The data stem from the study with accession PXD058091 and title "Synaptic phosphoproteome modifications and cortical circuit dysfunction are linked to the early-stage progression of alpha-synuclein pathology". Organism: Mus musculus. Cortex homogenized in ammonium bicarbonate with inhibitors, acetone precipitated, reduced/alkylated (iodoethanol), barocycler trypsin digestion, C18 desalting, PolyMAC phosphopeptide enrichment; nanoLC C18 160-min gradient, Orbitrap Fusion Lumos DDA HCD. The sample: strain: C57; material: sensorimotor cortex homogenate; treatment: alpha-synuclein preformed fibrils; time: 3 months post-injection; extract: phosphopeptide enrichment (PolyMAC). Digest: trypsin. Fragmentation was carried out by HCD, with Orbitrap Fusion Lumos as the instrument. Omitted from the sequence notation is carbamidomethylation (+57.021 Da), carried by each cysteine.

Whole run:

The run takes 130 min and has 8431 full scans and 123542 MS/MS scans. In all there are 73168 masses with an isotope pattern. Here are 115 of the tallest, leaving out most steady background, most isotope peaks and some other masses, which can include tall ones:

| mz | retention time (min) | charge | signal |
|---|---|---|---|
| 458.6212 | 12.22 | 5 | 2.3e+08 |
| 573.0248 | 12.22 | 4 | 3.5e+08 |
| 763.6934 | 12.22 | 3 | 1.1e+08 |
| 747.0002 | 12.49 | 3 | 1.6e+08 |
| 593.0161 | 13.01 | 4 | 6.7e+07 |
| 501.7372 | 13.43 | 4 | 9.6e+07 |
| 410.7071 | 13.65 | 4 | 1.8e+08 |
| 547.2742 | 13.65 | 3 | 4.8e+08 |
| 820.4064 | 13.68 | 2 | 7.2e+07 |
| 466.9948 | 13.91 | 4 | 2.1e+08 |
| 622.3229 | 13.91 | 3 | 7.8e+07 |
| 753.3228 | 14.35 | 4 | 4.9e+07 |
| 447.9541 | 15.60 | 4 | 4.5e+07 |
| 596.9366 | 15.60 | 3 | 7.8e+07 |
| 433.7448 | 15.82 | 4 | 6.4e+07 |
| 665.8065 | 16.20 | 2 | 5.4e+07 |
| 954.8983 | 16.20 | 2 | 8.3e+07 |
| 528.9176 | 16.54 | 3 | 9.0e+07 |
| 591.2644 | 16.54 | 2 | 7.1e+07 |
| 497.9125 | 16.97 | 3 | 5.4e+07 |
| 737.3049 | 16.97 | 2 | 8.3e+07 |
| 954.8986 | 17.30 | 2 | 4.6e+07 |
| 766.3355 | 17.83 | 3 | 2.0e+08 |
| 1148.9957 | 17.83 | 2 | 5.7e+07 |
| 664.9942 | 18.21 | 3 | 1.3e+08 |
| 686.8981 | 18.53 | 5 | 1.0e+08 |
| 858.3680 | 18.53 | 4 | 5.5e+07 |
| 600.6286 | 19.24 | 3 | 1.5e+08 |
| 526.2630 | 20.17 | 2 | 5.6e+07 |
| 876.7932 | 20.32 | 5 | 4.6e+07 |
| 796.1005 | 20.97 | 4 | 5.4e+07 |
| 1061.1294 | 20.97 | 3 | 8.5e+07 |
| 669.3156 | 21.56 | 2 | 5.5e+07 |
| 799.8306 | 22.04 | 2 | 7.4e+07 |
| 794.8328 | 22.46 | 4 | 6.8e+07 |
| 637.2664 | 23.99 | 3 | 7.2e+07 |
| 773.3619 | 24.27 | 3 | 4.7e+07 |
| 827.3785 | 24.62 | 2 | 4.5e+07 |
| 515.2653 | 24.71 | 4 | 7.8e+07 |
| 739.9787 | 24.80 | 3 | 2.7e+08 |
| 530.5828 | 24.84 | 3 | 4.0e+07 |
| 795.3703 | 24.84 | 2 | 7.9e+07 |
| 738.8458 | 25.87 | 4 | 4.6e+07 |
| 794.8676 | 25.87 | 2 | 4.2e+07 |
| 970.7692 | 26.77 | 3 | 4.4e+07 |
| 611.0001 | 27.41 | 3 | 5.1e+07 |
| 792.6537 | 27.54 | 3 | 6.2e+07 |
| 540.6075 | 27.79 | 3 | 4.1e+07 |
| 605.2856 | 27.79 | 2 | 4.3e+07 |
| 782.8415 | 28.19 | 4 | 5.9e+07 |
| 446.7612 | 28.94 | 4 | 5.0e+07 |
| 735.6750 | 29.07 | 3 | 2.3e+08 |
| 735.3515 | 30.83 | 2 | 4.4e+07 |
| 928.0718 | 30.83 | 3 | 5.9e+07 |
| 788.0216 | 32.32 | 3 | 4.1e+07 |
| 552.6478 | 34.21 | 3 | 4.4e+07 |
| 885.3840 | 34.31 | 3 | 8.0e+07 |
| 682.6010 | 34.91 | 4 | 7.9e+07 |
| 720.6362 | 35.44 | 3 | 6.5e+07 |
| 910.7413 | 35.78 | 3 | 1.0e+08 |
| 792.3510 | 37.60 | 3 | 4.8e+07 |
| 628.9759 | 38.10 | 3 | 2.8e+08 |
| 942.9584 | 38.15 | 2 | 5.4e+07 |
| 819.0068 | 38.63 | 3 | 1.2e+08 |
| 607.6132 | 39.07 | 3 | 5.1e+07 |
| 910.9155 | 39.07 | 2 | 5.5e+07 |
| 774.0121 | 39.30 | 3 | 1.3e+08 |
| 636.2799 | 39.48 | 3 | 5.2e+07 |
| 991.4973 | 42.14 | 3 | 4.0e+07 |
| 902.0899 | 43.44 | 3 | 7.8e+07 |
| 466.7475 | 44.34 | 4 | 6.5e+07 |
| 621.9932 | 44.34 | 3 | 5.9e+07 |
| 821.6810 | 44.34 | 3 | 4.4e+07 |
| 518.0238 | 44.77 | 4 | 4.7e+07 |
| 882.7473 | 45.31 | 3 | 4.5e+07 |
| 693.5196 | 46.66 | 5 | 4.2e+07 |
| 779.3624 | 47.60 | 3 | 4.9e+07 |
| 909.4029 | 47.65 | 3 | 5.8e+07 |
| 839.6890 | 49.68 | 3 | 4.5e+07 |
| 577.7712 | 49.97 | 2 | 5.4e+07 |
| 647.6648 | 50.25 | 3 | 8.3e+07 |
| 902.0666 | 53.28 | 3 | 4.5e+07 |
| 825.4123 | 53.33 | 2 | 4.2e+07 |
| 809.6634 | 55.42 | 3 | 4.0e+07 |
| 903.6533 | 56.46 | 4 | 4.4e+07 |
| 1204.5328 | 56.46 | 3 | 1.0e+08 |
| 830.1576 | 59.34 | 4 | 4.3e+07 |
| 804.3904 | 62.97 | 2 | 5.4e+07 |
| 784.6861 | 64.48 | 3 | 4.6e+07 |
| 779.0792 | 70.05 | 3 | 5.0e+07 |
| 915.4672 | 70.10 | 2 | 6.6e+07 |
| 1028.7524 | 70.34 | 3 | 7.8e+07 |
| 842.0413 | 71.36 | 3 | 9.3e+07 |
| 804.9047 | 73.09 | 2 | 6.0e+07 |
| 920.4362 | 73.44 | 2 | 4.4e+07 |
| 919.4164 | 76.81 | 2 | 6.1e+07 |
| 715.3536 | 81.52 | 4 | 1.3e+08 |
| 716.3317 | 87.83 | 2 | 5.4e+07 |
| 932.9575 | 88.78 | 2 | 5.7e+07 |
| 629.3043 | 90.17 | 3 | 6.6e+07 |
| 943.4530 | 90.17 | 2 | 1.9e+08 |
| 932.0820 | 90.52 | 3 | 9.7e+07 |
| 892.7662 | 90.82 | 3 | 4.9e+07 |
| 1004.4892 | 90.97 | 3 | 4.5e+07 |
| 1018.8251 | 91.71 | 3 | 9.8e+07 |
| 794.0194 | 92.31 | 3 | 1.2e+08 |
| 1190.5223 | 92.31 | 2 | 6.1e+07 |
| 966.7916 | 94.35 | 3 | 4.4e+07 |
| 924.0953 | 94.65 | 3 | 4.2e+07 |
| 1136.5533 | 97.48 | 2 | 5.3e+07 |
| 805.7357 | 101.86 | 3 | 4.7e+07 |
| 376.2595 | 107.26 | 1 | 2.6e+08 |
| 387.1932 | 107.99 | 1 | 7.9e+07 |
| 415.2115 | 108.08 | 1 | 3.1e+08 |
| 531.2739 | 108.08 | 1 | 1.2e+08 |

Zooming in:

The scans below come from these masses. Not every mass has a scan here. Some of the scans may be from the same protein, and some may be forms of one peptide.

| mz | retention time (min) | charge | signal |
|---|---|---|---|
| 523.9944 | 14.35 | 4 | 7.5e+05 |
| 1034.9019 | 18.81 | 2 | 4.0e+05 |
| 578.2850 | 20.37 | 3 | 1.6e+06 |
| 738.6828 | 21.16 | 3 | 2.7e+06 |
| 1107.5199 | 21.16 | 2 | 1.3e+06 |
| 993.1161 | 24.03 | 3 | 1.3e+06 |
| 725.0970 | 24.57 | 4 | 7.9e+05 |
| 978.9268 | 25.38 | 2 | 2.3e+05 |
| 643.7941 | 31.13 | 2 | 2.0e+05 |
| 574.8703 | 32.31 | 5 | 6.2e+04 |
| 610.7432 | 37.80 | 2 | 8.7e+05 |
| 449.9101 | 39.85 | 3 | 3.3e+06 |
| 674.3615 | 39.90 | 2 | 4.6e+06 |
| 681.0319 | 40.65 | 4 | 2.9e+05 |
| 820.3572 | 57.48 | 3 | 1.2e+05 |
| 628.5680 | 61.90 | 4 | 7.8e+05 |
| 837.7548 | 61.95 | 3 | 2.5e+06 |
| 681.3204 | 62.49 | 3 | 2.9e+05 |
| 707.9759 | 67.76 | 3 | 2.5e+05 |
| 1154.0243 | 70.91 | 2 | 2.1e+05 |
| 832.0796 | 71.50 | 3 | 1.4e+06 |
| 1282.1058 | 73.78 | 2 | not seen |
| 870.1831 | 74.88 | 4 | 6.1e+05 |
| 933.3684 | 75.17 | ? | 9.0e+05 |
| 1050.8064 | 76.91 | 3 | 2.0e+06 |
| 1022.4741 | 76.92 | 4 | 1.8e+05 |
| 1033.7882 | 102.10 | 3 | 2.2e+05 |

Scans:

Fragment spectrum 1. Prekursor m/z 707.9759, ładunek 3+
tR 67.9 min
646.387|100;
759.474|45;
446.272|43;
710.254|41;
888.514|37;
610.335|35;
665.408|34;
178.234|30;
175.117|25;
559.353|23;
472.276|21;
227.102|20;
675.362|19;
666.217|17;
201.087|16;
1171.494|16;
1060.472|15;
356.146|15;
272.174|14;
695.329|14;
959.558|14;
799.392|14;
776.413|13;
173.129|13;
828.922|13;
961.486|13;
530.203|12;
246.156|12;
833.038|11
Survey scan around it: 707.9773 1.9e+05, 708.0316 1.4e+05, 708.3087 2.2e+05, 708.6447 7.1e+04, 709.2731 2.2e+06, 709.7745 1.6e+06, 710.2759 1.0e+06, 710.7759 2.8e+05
Peak identities:
175.117 y1
201.087 int. EA
227.102 int. EP
246.156 y2
356.146 int. EPE
446.272 y4
559.353 y5
646.387 y6
710.254 b6-H3PO4
759.474 y7
888.514 y8
959.558 y9
Candidate: S[+79.9663]RSTS[+79.9663]EPEEAELSLSLAR
Certainty: 0.25
Runners-up: SRS[+79.9663]TS[+79.9663]EPEEAELSLSLAR (0.20); S[+79.9663]RS[+79.9663]TSEPEEAELSLSLAR (0.20); SRST[+79.9663]S[+79.9663]EPEEAELSLSLAR (0.10); something unlisted (0.25)
The site of the modification is ambiguous.
Source protein: LysM and putative peptidoglycan-binding domain-containing protein 2 (Lysmd2, Q9D7V2), if the peptide is right

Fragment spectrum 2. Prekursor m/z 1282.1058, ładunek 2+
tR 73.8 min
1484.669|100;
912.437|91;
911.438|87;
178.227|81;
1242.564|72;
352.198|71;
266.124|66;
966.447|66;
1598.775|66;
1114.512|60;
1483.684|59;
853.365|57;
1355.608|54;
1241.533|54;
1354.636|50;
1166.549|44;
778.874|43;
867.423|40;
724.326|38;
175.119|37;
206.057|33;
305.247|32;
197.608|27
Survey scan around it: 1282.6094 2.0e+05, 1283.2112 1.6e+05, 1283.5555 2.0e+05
Peak identities:
175.119 y1
352.198 b3
724.326 b6
853.365 b7
911.438 y7
912.437 y7 iso1
966.447 b8
1354.636 y11
1483.684 y12
Candidate: TIHQEDELIEIQSDTGTWYQR selected as M+1
Certainty: 0.85
Runners-up: something unlisted (0.15)
Source protein: Synaptic vesicle glycoprotein 2A (Sv2a, Q9JIS5)

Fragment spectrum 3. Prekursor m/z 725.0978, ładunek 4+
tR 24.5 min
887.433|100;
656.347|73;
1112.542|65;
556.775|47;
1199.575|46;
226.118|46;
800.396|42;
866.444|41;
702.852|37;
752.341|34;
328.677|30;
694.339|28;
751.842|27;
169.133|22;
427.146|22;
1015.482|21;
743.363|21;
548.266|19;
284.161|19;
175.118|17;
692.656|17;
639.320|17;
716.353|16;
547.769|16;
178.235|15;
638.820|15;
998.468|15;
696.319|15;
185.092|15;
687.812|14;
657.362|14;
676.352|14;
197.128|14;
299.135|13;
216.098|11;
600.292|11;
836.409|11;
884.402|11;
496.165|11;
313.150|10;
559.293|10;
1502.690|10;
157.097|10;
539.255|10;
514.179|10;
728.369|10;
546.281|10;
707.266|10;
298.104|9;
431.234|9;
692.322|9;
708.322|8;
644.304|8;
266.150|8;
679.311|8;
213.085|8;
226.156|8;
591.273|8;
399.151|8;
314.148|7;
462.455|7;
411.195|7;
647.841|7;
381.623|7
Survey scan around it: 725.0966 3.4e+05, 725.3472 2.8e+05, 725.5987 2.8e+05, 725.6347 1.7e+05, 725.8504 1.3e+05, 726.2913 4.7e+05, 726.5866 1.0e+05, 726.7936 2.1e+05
Peak identities:
157.097 a2
169.133 int. PV-CO
175.118 y1
185.092 b2
197.128 int. PV
216.098 int. SQ
226.118 int. PQ
266.150 int. PVS-H2O
284.161 int. PVS
313.150 int. PSQ
314.148 int. QGQ
328.677 y5(2+)
411.195 int. PQGQ
431.234 y3
539.255 int. PQGQQ
546.281 b10-H3PO4(2+)
547.769 y10-H2O(2+)
548.266 y10-NH3(2+)
556.775 y10(2+)
559.293 y4
600.292 y11(2+)
638.820 b12-H3PO4(2+)
639.320 y5-NH3
656.347 y5
687.812 b12(2+)
702.852 b13-H3PO4(2+)
751.842 b13(2+)
752.341 b13(2+) iso1
800.396 y7
866.444 b8-H3PO4
887.433 y8
998.468 y9-NH3
1015.482 y9
1112.542 y10
1199.575 y11
Candidate: SPSQQRLS[+79.9663]PQGQQPVSPQSGSPQQQR
Certainty: 0.60
Runners-up: SPS[+79.9663]QQRLSPQGQQPVSPQSGSPQQQR (0.30); S[+79.9663]PSQQRLSPQGQQPVSPQSGSPQQQR (0.10)
The site of the modification is ambiguous.
Source protein: Synapsin-3 (Syn3, Q8JZP2)

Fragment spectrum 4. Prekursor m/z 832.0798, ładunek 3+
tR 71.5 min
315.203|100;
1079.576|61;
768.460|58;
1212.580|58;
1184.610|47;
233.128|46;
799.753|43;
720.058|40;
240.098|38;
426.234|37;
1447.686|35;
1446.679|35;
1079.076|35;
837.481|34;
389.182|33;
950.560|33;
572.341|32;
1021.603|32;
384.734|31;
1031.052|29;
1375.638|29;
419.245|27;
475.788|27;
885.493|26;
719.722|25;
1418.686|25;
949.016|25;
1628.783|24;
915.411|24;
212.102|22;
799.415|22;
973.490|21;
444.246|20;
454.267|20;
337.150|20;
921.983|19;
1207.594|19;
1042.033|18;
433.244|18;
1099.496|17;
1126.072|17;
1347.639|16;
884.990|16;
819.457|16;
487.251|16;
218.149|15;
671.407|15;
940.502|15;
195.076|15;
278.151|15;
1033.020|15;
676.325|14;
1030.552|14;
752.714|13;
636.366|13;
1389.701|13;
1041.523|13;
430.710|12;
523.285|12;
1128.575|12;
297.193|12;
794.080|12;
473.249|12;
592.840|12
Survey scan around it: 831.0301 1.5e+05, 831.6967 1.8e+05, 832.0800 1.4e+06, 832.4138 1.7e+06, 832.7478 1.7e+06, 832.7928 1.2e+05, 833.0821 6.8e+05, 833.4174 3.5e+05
Peak identities:
212.102 a2
218.149 y2
240.098 b2
297.193 y3-H2O
315.203 y3
337.150 b3
384.734 y7(2+)
389.182 int. QPY
419.245 y8-H3PO4(2+)
426.234 y4-H2O
444.246 y4
454.267 int. PVKE
475.788 y9-H3PO4(2+)
572.341 y5
592.840 y11-H3PO4(2+)
671.407 y6
676.325 int. PYQMR
768.460 y7
799.415 parent-H3PO4(3+)
799.753 parent-H3PO4(3+) iso1
837.481 y8-H3PO4
884.990 y16-H3PO4(2+)
885.493 y16-H3PO4(2+) iso1
915.411 b7
949.016 y17-H3PO4(2+)
950.560 y9-H3PO4
1021.603 y10-H3PO4
1041.523 b18-H3PO4(2+)
1042.033 b18-H3PO4(2+) iso1
1079.076 y19-H3PO4(2+)
1079.576 y19-H3PO4(2+) iso1
1099.496 b9
1212.580 b10
1375.638 b11
1418.686 a12
1446.679 b12
1447.686 b12 iso1
1628.783 b14-H3PO4
Candidate: [-17.0265]-QQPYQMRPSLYALS[+79.9663]PVKEPAK
Certainty: 0.99
Source protein: Synaptopodin (Synpo, Q8CC35)

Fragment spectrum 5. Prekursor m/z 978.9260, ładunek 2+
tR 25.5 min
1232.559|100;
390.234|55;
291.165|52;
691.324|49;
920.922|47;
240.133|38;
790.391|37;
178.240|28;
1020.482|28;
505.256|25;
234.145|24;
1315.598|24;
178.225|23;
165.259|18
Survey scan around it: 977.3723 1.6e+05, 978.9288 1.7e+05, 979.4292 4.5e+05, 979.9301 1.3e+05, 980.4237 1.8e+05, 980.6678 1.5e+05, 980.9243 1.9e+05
Peak identities:
234.145 y2
240.133 b2-H2O
291.165 y3
390.234 y4
505.256 y5
691.324 y7
790.391 y8
1020.482 y10
1232.559 y12
1315.598 y13-H3PO4
Candidate: EKGQTT[+79.9663]PDTEVADDVGSK
Certainty: 0.90
Runners-up: EKGQT[+79.9663]TPDTEVADDVGSK (0.10)
The site of the modification is ambiguous.
Source protein: Dystrophin-related protein 2 (Drp2, Q05AA6)

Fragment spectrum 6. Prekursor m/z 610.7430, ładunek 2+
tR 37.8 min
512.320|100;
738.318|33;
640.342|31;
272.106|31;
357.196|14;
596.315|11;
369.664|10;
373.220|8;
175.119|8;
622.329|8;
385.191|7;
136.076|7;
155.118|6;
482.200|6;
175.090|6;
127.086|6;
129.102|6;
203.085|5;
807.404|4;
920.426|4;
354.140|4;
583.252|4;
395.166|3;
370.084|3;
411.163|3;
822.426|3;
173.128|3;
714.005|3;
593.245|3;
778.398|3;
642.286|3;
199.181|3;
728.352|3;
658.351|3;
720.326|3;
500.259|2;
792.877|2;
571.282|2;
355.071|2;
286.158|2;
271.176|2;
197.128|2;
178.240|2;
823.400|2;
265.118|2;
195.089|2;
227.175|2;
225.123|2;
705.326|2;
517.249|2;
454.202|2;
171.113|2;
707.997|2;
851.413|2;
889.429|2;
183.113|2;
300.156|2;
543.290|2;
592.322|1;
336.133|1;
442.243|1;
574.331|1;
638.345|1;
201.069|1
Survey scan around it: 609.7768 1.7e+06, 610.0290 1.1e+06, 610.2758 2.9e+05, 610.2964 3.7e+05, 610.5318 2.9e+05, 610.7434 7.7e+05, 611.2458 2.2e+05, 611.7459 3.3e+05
Peak identities:
175.090 a2
175.119 y1
203.085 b2
272.106 b3-H3PO4
369.664 y6(2+)
370.084 b3
373.220 y3
385.191 b4-H3PO4
442.243 y4-H3PO4
543.290 y5-H3PO4
640.342 y6-H3PO4
738.318 y6
851.413 y7
920.426 y8-H3PO4
Candidate: AMS[+79.9663]IPTS[+79.9663]PTR
Certainty: 0.95
Source protein: Corticotropin-releasing factor receptor 1 (Crhr1, P35347) (or a close relative)

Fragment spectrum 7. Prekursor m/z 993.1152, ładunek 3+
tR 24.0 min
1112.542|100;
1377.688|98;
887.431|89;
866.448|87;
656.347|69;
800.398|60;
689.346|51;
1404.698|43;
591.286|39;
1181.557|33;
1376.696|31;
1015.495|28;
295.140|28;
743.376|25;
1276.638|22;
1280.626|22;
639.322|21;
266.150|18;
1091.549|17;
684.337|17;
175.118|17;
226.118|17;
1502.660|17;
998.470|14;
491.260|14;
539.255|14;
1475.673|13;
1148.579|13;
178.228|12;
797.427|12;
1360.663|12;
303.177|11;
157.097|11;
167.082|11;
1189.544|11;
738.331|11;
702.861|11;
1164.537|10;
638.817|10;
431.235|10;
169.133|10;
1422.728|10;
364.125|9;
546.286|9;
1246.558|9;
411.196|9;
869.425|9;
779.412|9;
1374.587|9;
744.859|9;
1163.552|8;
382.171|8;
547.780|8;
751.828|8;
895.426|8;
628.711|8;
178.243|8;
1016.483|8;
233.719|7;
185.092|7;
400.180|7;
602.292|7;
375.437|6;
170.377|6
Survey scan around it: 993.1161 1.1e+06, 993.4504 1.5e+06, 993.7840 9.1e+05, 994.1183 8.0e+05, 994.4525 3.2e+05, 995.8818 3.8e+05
Peak identities:
157.097 a2
167.082 b2-H2O
175.118 y1
185.092 b2
226.118 int. PQ
303.177 y2
364.125 int. PVS[+79.9663]
382.171 b4-H2O
400.180 b4
411.196 int. PQGQ
431.235 y3
539.255 int. PQGQQ
546.286 b10-H3PO4(2+)
547.780 y10-H2O(2+)
591.286 y11-H3PO4(2+)
638.817 b12-H3PO4(2+)
639.322 y5-NH3
656.347 y5
684.337 b6
689.346 y13-H3PO4(2+)
702.861 b13-H3PO4(2+)
738.331 y13(2+)
743.376 y6
751.828 b13(2+)
779.412 b7-H2O
797.427 b7
800.398 y7
866.448 b8-H3PO4
869.425 y8-H2O
887.431 y8
998.470 y9-NH3
1015.495 y9
1091.549 b10-H3PO4
1112.542 y10
1148.579 b11-H3PO4
1181.557 y11-H3PO4
1189.544 b10
1246.558 b11
1276.638 b12-H3PO4
1280.626 y12-H3PO4
1377.688 y13-H3PO4
1404.698 b13-H3PO4
1475.673 y13
1502.660 b13
Candidate: SPSQQRLS[+79.9663]PQGQQPVS[+79.9663]PQSGSPQQQR
Certainty: 0.99
Source protein: Synapsin-3 (Syn3, Q8JZP2)

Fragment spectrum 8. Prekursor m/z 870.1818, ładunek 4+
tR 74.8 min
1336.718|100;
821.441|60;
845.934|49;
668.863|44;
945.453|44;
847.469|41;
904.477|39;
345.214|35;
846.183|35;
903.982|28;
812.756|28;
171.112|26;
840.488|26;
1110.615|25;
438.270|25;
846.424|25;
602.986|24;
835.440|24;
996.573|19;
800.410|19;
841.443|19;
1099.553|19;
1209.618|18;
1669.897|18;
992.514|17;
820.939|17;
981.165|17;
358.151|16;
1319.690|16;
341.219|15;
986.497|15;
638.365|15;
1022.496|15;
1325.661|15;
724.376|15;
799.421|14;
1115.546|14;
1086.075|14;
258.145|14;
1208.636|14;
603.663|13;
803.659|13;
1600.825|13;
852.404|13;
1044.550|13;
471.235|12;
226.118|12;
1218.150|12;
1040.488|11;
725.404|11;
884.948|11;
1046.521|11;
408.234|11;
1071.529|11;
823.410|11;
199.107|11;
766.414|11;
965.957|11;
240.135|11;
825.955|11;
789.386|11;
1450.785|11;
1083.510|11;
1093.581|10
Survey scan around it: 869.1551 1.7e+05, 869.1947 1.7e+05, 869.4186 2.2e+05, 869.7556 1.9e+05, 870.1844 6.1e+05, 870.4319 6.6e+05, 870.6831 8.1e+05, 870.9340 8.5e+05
Peak identities:
171.112 b2
199.107 int. PT
240.135 b3-H2O
258.145 b3
345.214 y3
358.151 int. YHG
471.235 int. LYHG
602.986 y16(3+)
668.863 y12(2+)
725.404 y13(2+)
835.440 y15(2+)
840.488 y7
903.982 y16(2+)
904.477 y16(2+) iso1
945.453 b9-H3PO4
965.957 b18-H3PO4(2+)
996.573 y9
1022.496 b19-H3PO4(2+)
1093.581 y10-NH3
1110.615 y10
1209.618 y22-NH3(2+)
1218.150 y22(2+)
1319.690 y12-NH3
1336.718 y12
1669.897 y15
Candidate: VASLS[+79.9663]PART[+79.9663]PPASLYHGYLPENGVLRPEPTK
Certainty: 0.70
Runners-up: VAS[+79.9663]LS[+79.9663]PARTPPASLYHGYLPENGVLRPEPTK (0.10); something unlisted (0.20)
The site of the modification is ambiguous.
Source protein: Synaptopodin (Synpo, Q8CC35), if the peptide is right

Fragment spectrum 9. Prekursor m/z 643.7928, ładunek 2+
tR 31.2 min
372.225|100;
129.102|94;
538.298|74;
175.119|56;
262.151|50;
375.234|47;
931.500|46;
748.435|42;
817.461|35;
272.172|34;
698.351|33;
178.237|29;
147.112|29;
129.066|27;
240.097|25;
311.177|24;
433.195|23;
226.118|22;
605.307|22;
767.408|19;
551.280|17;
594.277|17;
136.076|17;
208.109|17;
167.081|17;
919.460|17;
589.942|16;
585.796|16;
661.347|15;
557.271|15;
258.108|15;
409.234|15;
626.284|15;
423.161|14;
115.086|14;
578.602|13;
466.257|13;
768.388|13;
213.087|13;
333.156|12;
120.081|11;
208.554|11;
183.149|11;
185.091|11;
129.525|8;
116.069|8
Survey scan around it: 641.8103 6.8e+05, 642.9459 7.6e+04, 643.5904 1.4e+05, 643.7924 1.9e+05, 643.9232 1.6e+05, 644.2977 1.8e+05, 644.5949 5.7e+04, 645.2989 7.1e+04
Peak identities:
136.076 imm Y
175.119 y1
240.097 b2-H2O
258.108 b2
262.151 y2
375.234 y3
409.234 y7-H3PO4(2+)
466.257 y8-H3PO4(2+)
538.298 y4
748.435 y6
817.461 y7-H3PO4
931.500 y8-H3PO4
Candidate: EQNS[+79.9663]PIYISR
Certainty: 0.99
Source protein: Protein lin-7 homolog A (Lin7a, Q8JZS0) (or a close relative)

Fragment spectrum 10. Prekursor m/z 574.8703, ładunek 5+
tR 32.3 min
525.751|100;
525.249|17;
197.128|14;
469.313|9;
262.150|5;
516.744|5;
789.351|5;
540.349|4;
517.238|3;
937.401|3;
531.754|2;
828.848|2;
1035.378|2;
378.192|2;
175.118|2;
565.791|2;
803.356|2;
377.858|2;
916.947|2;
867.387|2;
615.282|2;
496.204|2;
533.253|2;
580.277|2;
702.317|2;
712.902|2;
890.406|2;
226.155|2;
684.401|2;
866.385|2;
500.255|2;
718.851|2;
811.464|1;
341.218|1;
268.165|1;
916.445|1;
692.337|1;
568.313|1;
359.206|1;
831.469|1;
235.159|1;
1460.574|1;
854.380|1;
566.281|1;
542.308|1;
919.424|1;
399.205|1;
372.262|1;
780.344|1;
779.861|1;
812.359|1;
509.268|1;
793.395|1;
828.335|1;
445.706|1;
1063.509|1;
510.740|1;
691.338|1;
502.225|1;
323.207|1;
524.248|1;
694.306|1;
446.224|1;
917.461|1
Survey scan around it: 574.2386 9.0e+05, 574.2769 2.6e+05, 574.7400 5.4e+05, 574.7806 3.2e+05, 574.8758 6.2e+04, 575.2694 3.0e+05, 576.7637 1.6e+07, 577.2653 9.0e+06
Peak identities:
175.118 y1
399.205 y3
445.706 y8(2+)
500.255 y4
615.282 y5
702.317 y6
793.395 b15(2+)
803.356 y7
890.406 y8
Candidate: SASPHPHLNKSQSLTNS[+79.9663]LSTSDTSHR selected as M+1
Certainty: 0.30
Runners-up: SAS[+79.9663]PHPHLNKSQSLTNSLSTSDTSHR selected as M+1 (0.15); SASPHPHLNKSQS[+79.9663]LTNSLSTSDTSHR selected as M+1 (0.10); SASPHPHLNKSQSLT[+79.9663]NSLSTSDTSHR selected as M+1 (0.10); something unlisted (0.35)
The site of the modification is ambiguous.
Source protein: Synapsin-3 (Syn3, Q8JZP2), if the peptide is right

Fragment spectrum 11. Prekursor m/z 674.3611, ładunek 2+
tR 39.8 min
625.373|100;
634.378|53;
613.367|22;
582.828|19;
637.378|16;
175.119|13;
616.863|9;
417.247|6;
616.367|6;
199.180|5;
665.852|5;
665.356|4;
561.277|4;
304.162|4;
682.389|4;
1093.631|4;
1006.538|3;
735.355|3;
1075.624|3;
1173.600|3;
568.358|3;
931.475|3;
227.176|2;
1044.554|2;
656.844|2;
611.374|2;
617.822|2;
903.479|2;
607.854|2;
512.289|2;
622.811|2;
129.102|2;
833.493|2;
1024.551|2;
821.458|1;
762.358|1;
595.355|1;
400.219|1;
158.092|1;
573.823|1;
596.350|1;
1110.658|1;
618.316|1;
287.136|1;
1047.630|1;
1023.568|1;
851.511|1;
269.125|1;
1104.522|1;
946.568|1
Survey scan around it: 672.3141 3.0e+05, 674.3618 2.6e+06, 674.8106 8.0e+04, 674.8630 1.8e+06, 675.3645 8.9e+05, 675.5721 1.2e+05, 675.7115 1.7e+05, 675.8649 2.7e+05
Peak identities:
158.092 y1-NH3
175.119 y1
199.180 a2
227.176 b2
287.136 y2-NH3
304.162 y2
400.219 y3-NH3
417.247 y3
512.289 y9-H3PO4(2+)
561.277 y9(2+)
568.358 b5
595.355 y5-H2O
613.367 y5
617.822 y10(2+)
625.373 parent-H3PO4(2+)
637.378 b6-H3PO4
665.356 parent-H2O(2+)
665.852 parent-NH3(2+)
682.389 y6-H3PO4
735.355 b6
762.358 y6-H2O
833.493 b8-H3PO4
903.479 a8
931.475 b8
1023.568 y9-H3PO4
1044.554 b9
1075.624 b10-H3PO4
1104.522 y9-NH3
1173.600 b10
Candidate: LLGQRS[+79.9663]PVLER
Certainty: 0.99
Source protein: Synaptopodin (Synpo, Q8CC35)

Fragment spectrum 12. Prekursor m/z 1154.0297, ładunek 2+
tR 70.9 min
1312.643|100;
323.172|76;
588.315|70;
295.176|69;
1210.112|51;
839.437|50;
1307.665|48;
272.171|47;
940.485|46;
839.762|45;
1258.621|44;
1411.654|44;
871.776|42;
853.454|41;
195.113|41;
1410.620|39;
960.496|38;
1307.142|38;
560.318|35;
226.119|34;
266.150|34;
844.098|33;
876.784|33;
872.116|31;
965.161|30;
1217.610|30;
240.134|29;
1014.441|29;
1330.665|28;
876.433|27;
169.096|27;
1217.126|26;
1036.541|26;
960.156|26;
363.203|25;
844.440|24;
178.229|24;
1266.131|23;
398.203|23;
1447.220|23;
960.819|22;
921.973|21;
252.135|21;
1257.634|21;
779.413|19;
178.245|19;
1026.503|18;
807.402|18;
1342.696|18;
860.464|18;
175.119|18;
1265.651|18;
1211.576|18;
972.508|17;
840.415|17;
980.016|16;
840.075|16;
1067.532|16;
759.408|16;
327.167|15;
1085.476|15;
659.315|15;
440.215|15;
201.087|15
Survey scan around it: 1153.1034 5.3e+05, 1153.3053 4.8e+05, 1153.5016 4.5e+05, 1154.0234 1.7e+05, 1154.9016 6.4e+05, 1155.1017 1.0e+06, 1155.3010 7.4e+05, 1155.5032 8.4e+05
Peak identities:
175.119 y1
272.171 y2
327.167 b4
398.203 b5
1312.643 y11-H3PO4
1410.620 y11
Candidate: ASPAAAEEAVPEWASCLKS[+79.9663]PR
Certainty: 0.85
Runners-up: something unlisted (0.15)
Source protein: Synaptopodin (Synpo, Q8CC35)

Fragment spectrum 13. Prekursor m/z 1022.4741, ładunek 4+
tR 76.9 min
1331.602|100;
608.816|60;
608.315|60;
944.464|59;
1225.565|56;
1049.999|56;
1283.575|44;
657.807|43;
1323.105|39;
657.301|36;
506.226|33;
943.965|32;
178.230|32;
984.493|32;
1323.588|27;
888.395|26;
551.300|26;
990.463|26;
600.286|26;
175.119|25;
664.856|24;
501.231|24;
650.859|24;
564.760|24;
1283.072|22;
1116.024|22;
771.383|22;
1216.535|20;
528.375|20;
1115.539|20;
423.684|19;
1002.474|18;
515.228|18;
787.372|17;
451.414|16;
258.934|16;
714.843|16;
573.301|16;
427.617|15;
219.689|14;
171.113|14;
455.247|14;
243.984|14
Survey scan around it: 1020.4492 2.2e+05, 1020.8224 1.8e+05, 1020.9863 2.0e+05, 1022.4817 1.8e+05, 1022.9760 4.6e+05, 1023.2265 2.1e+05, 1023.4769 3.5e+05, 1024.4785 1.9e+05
Peak identities:
175.119 y1
506.226 b8-H2O(2+)
515.228 b8(2+)
551.300 b10-H3PO4(2+)
564.760 b9(2+)
573.301 y5
600.286 b10(2+)
608.315 b11-H3PO4(2+)
608.816 b11-H3PO4(2+) iso1
657.301 b11(2+)
657.807 b11(2+) iso1
664.856 b12-H3PO4(2+)
943.965 y18(2+)
944.464 y18(2+) iso1
984.493 y10-H2O
1002.474 y10
1049.999 y20(2+)
1115.539 y21(2+)
1225.565 y23(2+)
Candidate: RRLS[+79.9663]DSSFVANLPNGYMPDLQRPESSSSSPASPATER
Certainty: 0.35
Runners-up: RRLSDS[+79.9663]SFVANLPNGYMPDLQRPESSSSSPASPATER (0.30); RRLSDSS[+79.9663]FVANLPNGYMPDLQRPESSSSSPASPATER (0.25)
The site of the modification is ambiguous.
Source protein: Synapsin-3 (Syn3, Q8JZP2)

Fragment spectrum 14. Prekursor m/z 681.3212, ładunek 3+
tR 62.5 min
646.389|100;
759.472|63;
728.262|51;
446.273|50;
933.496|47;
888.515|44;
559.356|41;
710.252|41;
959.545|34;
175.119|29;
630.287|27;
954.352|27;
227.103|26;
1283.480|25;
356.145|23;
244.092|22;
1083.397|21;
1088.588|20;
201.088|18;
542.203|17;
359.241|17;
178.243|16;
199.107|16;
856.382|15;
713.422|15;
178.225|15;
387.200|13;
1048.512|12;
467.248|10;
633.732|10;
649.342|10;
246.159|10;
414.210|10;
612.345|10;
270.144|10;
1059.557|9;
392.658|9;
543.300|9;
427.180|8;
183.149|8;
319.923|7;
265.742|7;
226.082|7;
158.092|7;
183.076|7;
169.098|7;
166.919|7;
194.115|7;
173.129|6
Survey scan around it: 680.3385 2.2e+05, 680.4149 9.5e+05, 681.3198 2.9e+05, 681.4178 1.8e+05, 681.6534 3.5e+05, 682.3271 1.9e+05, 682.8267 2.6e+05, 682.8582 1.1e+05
Peak identities:
158.092 y1-NH3
175.119 y1
183.076 int. EA-H2O
199.107 int. EP-CO
201.088 int. EA
227.103 int. EP
246.159 y2
356.145 int. EPE
359.241 y3
414.210 b4-H3PO4
427.180 int. PEEA
446.273 y4
542.203 b9(2+)
559.356 y5
630.287 b6-H3PO4
633.732 b11-NH3(2+)
646.389 y6
710.252 b6-H2O
728.262 b6
759.472 y7
856.382 b8-H3PO4
888.515 y8
954.352 b8
959.545 y9
1083.397 b9
1088.588 y10
1283.480 b11
Candidate: SRS[+79.9663]TSEPEEAELSLSLAR
Certainty: 0.70
Runners-up: S[+79.9663]RSTSEPEEAELSLSLAR (0.20)
The site of the modification is ambiguous.
Source protein: LysM and putative peptidoglycan-binding domain-containing protein 2 (Lysmd2, Q9D7V2)

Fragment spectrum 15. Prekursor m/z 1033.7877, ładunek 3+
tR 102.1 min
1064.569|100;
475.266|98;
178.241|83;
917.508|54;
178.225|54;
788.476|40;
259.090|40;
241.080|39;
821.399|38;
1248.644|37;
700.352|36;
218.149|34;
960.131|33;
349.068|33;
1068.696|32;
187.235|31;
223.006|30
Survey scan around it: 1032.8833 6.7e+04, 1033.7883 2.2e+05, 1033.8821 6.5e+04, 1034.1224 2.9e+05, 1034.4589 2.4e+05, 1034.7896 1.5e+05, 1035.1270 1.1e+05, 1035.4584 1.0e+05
Peak identities:
218.149 y2
241.080 int. EE-H2O
259.090 int. EE
475.266 y4
700.352 b8
788.476 y7
917.508 y8
1064.569 y9
Candidate: VGAGSQTVETGS[+79.9663]ET[+79.9663]EEEAIFESLIWAAK
Certainty: 0.10
Runners-up: VGAGSQTVET[+79.9663]GS[+79.9663]ETEEEAIFESLIWAAK (0.10); VGAGS[+79.9663]QTVETGS[+79.9663]ETEEEAIFESLIWAAK (0.05); VGAGSQTVET[+79.9663]GSET[+79.9663]EEEAIFESLIWAAK (0.05); something unlisted (0.70)
The site of the modification is ambiguous.
Source protein: G-protein coupled receptor-associated sorting protein 1 (Gprasp1, Q5U4C1), if the peptide is right

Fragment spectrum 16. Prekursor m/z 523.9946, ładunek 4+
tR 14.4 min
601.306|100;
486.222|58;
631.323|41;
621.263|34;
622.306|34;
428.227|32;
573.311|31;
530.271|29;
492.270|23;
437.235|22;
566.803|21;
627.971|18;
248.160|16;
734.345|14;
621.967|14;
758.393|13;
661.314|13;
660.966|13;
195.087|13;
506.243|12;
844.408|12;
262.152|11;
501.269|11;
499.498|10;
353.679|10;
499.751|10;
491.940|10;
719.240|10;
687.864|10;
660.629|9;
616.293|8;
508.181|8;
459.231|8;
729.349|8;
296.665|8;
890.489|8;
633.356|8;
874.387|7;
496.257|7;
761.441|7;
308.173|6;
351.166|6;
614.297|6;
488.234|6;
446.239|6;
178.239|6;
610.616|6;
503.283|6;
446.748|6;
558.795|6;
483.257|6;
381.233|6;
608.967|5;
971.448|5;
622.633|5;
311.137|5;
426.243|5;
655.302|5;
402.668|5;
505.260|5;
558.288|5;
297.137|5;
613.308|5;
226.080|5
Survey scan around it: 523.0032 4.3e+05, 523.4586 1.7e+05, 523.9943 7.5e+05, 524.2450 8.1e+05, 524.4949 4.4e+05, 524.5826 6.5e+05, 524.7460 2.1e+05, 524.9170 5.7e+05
Peak identities:
248.160 y2
308.173 b3
311.137 b6-H3PO4(2+)
381.233 y6(2+)
437.235 y7-NH3(2+)
486.222 int. ELEN
488.234 y4-NH3
499.498 parent-H3PO4(4+)
499.751 parent-H3PO4(4+) iso1
501.269 y8-NH3(2+)
505.260 y4
558.288 y9-NH3(2+)
558.795 y9-NH3(2+) iso1
566.803 y9(2+)
621.263 b6-H3PO4
631.323 y10(2+)
633.356 y5
660.629 y16(3+)
660.966 y16(3+) iso1
687.864 y11(2+)
719.240 b6
734.345 b7-H3PO4
761.441 y6
844.408 y14-H3PO4(2+)
890.489 y7
Candidate: IGHDS[+79.9663]ELENQEKKQETK
Certainty: 0.99
Source protein: Cytoplasmic dynein 1 intermediate chain 1 (Dync1i1, O88485)

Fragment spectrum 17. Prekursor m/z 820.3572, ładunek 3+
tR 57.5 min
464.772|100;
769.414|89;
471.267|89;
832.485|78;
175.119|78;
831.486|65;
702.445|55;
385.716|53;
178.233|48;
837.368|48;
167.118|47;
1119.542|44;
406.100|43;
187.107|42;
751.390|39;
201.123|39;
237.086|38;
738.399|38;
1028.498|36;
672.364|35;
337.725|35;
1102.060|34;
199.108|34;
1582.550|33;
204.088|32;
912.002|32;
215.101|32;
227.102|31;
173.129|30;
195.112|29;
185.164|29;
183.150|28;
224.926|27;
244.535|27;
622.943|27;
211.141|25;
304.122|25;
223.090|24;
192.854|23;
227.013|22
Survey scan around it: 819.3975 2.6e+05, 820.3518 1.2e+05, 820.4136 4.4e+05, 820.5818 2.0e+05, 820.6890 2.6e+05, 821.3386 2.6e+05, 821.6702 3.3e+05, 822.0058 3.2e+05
Peak identities: no ion series assigned
Candidate: no peptide assigned

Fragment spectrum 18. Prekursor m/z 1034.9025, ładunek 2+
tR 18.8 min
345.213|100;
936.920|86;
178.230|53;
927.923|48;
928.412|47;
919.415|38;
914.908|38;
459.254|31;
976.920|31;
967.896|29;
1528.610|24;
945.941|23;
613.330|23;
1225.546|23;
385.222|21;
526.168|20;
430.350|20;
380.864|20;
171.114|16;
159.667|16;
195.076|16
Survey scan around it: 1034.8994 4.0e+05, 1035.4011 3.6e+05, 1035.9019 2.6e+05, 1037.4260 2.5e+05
Peak identities:
345.213 y3
385.222 b3
459.254 y4
613.330 b5
Candidate: EVRVES[+79.9663]TSGS[+79.9663]ECENPTK
Certainty: 0.25
Runners-up: EVRVES[+79.9663]TS[+79.9663]GSECENPTK (0.20); EVRVESTS[+79.9663]GS[+79.9663]ECENPTK (0.15); EVRVEST[+79.9663]SGS[+79.9663]ECENPTK (0.10); something unlisted (0.30)
The site of the modification is ambiguous.
Source protein: G-protein coupled receptor-associated sorting protein 1 (Gprasp1, Q5U4C1), if the peptide is right

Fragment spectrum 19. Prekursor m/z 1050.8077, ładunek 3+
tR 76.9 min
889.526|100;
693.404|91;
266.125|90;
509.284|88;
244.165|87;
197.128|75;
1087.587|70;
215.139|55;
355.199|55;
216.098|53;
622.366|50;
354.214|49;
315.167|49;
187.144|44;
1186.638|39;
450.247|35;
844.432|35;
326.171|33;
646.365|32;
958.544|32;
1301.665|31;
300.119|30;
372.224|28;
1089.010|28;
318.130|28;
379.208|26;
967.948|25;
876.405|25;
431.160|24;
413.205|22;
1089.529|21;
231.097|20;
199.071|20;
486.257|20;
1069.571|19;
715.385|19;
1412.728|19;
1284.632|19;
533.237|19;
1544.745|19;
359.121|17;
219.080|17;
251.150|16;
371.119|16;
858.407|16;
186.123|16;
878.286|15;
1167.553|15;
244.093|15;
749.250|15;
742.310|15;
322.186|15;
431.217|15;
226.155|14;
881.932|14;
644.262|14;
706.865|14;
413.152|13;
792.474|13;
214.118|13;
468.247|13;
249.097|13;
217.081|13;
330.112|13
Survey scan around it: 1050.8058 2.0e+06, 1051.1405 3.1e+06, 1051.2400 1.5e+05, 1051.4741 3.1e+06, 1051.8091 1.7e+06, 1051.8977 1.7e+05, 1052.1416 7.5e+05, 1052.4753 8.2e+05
Peak identities:
186.123 int. NV-CO
187.144 a2
197.128 b2-H2O
199.071 int. ES-H2O
214.118 int. NV
215.139 b2
216.098 int. TN
217.081 int. ES
219.080 int. SM
226.155 y2-H2O
231.097 int. TE
244.093 int. DQ
244.165 y2
251.150 int. IH
266.125 int. HQ
300.119 int. TES-H2O
315.167 int. TNV
318.130 int. TES
322.186 int. AIH
326.171 b3-H2O
354.214 y3-H2O
355.199 y3-NH3
359.121 int. DQD
372.224 y3
379.208 int. IHQ
413.205 b4-H2O
431.217 b4
450.247 int. AIHQ
509.284 y4
622.366 y5
646.365 int. PVAIHQ
693.404 y6
792.474 y7
858.407 b8-H2O
876.405 b8
881.932 y16-H3PO4(2+)
889.526 y8
958.544 y9-H3PO4
967.948 y18-H3PO4(2+)
1087.587 y10-H3PO4
1089.010 y20-H3PO4(2+)
1167.553 y10-H2O
1284.632 y11
Candidate: LTESMTNVLEGDSMDQDVES[+79.9663]PVAIHQPK
Certainty: 0.99
Source protein: G protein-activated inward rectifier potassium channel 2 (Kcnj6, Q0VB45)

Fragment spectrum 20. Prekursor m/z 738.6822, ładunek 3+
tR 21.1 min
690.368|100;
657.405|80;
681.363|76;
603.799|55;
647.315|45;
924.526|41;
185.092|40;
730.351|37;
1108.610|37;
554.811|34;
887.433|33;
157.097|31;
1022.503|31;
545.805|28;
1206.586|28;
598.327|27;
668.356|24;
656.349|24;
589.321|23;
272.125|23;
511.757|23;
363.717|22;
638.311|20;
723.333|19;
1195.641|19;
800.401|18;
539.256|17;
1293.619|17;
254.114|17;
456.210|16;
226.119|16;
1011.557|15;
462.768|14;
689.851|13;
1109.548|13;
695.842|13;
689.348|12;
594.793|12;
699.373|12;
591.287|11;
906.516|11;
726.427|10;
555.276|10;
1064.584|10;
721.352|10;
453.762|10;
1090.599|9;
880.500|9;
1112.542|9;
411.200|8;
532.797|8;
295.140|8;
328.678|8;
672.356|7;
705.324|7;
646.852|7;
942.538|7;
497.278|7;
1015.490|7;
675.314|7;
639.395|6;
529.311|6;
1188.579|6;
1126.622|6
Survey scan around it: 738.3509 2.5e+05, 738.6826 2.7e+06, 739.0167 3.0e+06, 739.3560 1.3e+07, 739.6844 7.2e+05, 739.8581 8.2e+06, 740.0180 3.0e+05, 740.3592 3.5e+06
Compared with scan 7, the neutral mass is about 763.30 Da lighter. The peaks in common include that scan's y5, y7, y8, y9 and y10.
Peak identities:
328.678 y5(2+)
591.287 y11-H3PO4(2+)
656.349 y5
689.348 y13-H3PO4(2+)
689.851 y13-H3PO4(2+) iso1
800.401 y7
887.433 y8
1015.490 y9
1112.542 y10
Candidate: LSPQGQQPVS[+79.9663]PQSGSPQQQR
Certainty: 0.90
Source protein: Synapsin-3 (Syn3, Q8JZP2)

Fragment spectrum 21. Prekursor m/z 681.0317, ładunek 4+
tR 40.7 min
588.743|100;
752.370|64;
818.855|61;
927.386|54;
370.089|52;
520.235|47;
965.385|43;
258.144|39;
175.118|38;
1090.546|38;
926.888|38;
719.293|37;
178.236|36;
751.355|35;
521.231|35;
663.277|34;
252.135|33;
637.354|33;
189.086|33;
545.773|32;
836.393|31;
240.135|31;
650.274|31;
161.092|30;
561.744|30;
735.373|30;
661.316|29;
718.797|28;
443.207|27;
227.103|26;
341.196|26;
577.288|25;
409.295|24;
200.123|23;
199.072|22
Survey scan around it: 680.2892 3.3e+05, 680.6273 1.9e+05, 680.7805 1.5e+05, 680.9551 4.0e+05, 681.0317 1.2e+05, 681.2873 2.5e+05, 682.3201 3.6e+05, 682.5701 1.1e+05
Peak identities:
240.135 b2-H2O
258.144 b2
341.196 y3
545.773 y9(2+)
751.355 y6
1090.546 y9
Candidate: EKTYSECEDGTYS[+79.9663]PEISWHHGK selected as M+1
Certainty: 0.25
Runners-up: EKTYS[+79.9663]ECEDGTYSPEISWHHGK selected as M+1 (0.10); EKTY[+79.9663]SECEDGTYSPEISWHHGK selected as M+1 (0.05); EKTYSECEDGTY[+79.9663]SPEISWHHGK selected as M+1 (0.05); something unlisted (0.55)
The site of the modification is ambiguous.
Source protein: Phosphatidylserine synthase 1 (Ptdss1, Q99LH2), if the peptide is right

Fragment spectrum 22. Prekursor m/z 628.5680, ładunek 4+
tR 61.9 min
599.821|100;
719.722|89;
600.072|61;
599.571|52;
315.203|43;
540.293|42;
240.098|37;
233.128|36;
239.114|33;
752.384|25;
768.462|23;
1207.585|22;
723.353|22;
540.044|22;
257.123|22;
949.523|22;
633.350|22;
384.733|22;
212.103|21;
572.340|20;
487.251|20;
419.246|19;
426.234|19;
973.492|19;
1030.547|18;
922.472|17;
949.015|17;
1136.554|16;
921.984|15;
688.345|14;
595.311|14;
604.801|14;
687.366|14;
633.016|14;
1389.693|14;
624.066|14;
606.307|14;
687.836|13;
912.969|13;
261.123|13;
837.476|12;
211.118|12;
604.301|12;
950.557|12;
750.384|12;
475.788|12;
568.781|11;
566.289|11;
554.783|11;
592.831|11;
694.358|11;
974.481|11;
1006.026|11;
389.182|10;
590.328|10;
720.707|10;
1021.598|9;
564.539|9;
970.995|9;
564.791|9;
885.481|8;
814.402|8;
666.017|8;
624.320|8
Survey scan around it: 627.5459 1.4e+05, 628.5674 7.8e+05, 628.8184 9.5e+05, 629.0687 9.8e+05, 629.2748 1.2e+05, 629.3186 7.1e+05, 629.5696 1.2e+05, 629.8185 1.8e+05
Relative to scan 4, the neutral mass is about 17.03 Da heavier. The peaks in common include that scan's y3, y5, y7 and y7(2+). Moved by the same mass: that scan's b2 to 257.123.
Peak identities:
239.114 b2-H2O
240.098 b2-NH3
257.123 b2
315.203 y3
384.733 y7(2+)
389.182 int. QPY
419.246 y8-H3PO4(2+)
426.234 y4-H2O
475.788 y9-H3PO4(2+)
564.539 y19(4+)
564.791 y19(4+) iso1
572.340 y5
592.831 y11-H3PO4(2+)
606.307 b10-H2O(2+)
624.066 parent-H2O(4+)
624.320 parent-H2O(4+) iso1
687.836 b11-H2O(2+)
723.353 b12-H2O(2+)
752.384 y19(3+)
768.462 y7
837.476 y8-H3PO4
949.015 y17-H3PO4(2+)
949.523 y17-H3PO4(2+) iso1
950.557 y9-H3PO4
1021.598 y10-H3PO4
Candidate: QQPYQMRPSLYALS[+79.9663]PVKEPAK
Certainty: 0.90
Source protein: Synaptopodin (Synpo, Q8CC35)

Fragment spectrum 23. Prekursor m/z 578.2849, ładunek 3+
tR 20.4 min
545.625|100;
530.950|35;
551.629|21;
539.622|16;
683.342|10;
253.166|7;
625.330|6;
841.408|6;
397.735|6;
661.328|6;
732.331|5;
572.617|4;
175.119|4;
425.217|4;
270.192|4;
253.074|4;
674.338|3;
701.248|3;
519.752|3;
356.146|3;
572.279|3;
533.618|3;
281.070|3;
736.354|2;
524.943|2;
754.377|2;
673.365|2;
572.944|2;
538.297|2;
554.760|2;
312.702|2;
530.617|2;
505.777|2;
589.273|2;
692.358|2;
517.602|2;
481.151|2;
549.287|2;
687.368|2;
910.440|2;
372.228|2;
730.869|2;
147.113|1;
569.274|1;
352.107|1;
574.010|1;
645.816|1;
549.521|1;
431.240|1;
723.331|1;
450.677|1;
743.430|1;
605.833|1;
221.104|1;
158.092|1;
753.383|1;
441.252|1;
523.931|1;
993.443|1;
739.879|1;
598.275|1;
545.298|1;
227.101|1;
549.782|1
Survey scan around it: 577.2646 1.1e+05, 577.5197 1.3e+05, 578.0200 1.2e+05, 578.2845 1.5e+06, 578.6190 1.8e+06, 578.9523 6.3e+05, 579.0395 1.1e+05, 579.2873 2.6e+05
Peak identities:
158.092 y1-NH3
175.119 y1
253.166 b2-NH3
270.192 b2
312.702 b5(2+)
397.735 b7-H3PO4(2+)
425.217 y3
441.252 b8-H3PO4(2+)
505.777 b9-H3PO4(2+)
538.297 y4
545.625 parent-H3PO4(3+)
549.287 b10-H3PO4(2+)
554.760 b9(2+)
572.279 parent-H2O(3+)
572.617 parent-NH3(3+)
589.273 b10-H2O(2+)
598.275 b10(2+)
605.833 b11-H3PO4(2+)
625.330 y5
645.816 b11-H2O(2+)
683.342 y12-H3PO4(2+)
687.368 b12-H3PO4(2+)
723.331 y12-H2O(2+)
730.869 b13-H3PO4(2+)
732.331 y12(2+)
736.354 b12(2+)
754.377 y6
841.408 y7
910.440 y8-H2O
Candidate: LRPTRT[+79.9663]SSESIYSR
Certainty: 0.90

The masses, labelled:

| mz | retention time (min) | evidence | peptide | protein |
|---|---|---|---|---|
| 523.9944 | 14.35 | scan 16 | IGHDS[+79.9663]ELENQEKKQETK | Dync1i1 |
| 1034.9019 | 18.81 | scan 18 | EVRVES[+79.9663]TSGS[+79.9663]ECENPTK (only a guess) | Gprasp1, if the peptide is right |
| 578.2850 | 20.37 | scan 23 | LRPTRT[+79.9663]SSESIYSR | - |
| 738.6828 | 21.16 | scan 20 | LSPQGQQPVS[+79.9663]PQSGSPQQQR | Syn3 |
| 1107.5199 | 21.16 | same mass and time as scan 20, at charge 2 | LSPQGQQPVS[+79.9663]PQSGSPQQQR | Syn3 |
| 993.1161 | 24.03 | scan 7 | SPSQQRLS[+79.9663]PQGQQPVS[+79.9663]PQSGSPQQQR | Syn3 |
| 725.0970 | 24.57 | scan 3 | SPSQQRLS[+79.9663]PQGQQPVSPQSGSPQQQR (site uncertain) | Syn3 |
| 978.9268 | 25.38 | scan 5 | EKGQTT[+79.9663]PDTEVADDVGSK (site uncertain) | Drp2 |
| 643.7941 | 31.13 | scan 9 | EQNS[+79.9663]PIYISR | Lin7a (or a close relative) |
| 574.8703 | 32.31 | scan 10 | SASPHPHLNKSQSLTNS[+79.9663]LSTSDTSHR selected as M+1 (only a guess) | Syn3, if the peptide is right |
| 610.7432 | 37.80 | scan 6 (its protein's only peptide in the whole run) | AMS[+79.9663]IPTS[+79.9663]PTR | Crhr1 (or a close relative) (rests on one peptide) |
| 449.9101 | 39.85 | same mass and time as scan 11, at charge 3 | LLGQRS[+79.9663]PVLER | Synpo |
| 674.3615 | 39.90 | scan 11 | LLGQRS[+79.9663]PVLER | Synpo |
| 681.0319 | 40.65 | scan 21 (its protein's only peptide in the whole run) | EKTYSECEDGTYS[+79.9663]PEISWHHGK selected as M+1 (only a guess) | Ptdss1, if the peptide is right (rests on one peptide) |
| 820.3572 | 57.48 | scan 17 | not assigned | - |
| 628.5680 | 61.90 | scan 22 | QQPYQMRPSLYALS[+79.9663]PVKEPAK | Synpo |
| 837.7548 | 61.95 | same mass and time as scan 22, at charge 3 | QQPYQMRPSLYALS[+79.9663]PVKEPAK | Synpo |
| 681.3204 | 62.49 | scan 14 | SRS[+79.9663]TSEPEEAELSLSLAR (site uncertain) | Lysmd2 |
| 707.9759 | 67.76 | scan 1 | S[+79.9663]RSTS[+79.9663]EPEEAELSLSLAR (only a guess) | Lysmd2, if the peptide is right |
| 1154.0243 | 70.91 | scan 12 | ASPAAAEEAVPEWASCLKS[+79.9663]PR | Synpo |
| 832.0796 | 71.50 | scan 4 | [-17.0265]-QQPYQMRPSLYALS[+79.9663]PVKEPAK | Synpo |
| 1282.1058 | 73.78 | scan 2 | TIHQEDELIEIQSDTGTWYQR selected as M+1 | Sv2a |
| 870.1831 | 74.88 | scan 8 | VASLS[+79.9663]PART[+79.9663]PPASLYHGYLPENGVLRPEPTK (uncertain) | Synpo, if the peptide is right |
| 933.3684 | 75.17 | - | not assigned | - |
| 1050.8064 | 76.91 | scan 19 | LTESMTNVLEGDSMDQDVES[+79.9663]PVAIHQPK | Kcnj6 |
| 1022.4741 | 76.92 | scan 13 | RRLS[+79.9663]DSSFVANLPNGYMPDLQRPESSSSSPASPATER (site uncertain) | Syn3 |
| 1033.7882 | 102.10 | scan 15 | VGAGSQTVETGS[+79.9663]ET[+79.9663]EEEAIFESLIWAAK (only a guess) | Gprasp1, if the peptide is right |

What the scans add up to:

- Scans 3, 7, 13 and 20: 3 peptides of Synapsin-3 (Syn3, Q8JZP2). These scans cover residues 6-42 and 454-479 of its 579 residues. Scan 10 may belong here too.
- Scans 4, 11, 12 and 22: 3 peptides of Synaptopodin (Synpo, Q8CC35). These scans cover residues 530-540, 671-691 and 792-812 of its 929 residues. Scan 8 may belong here too.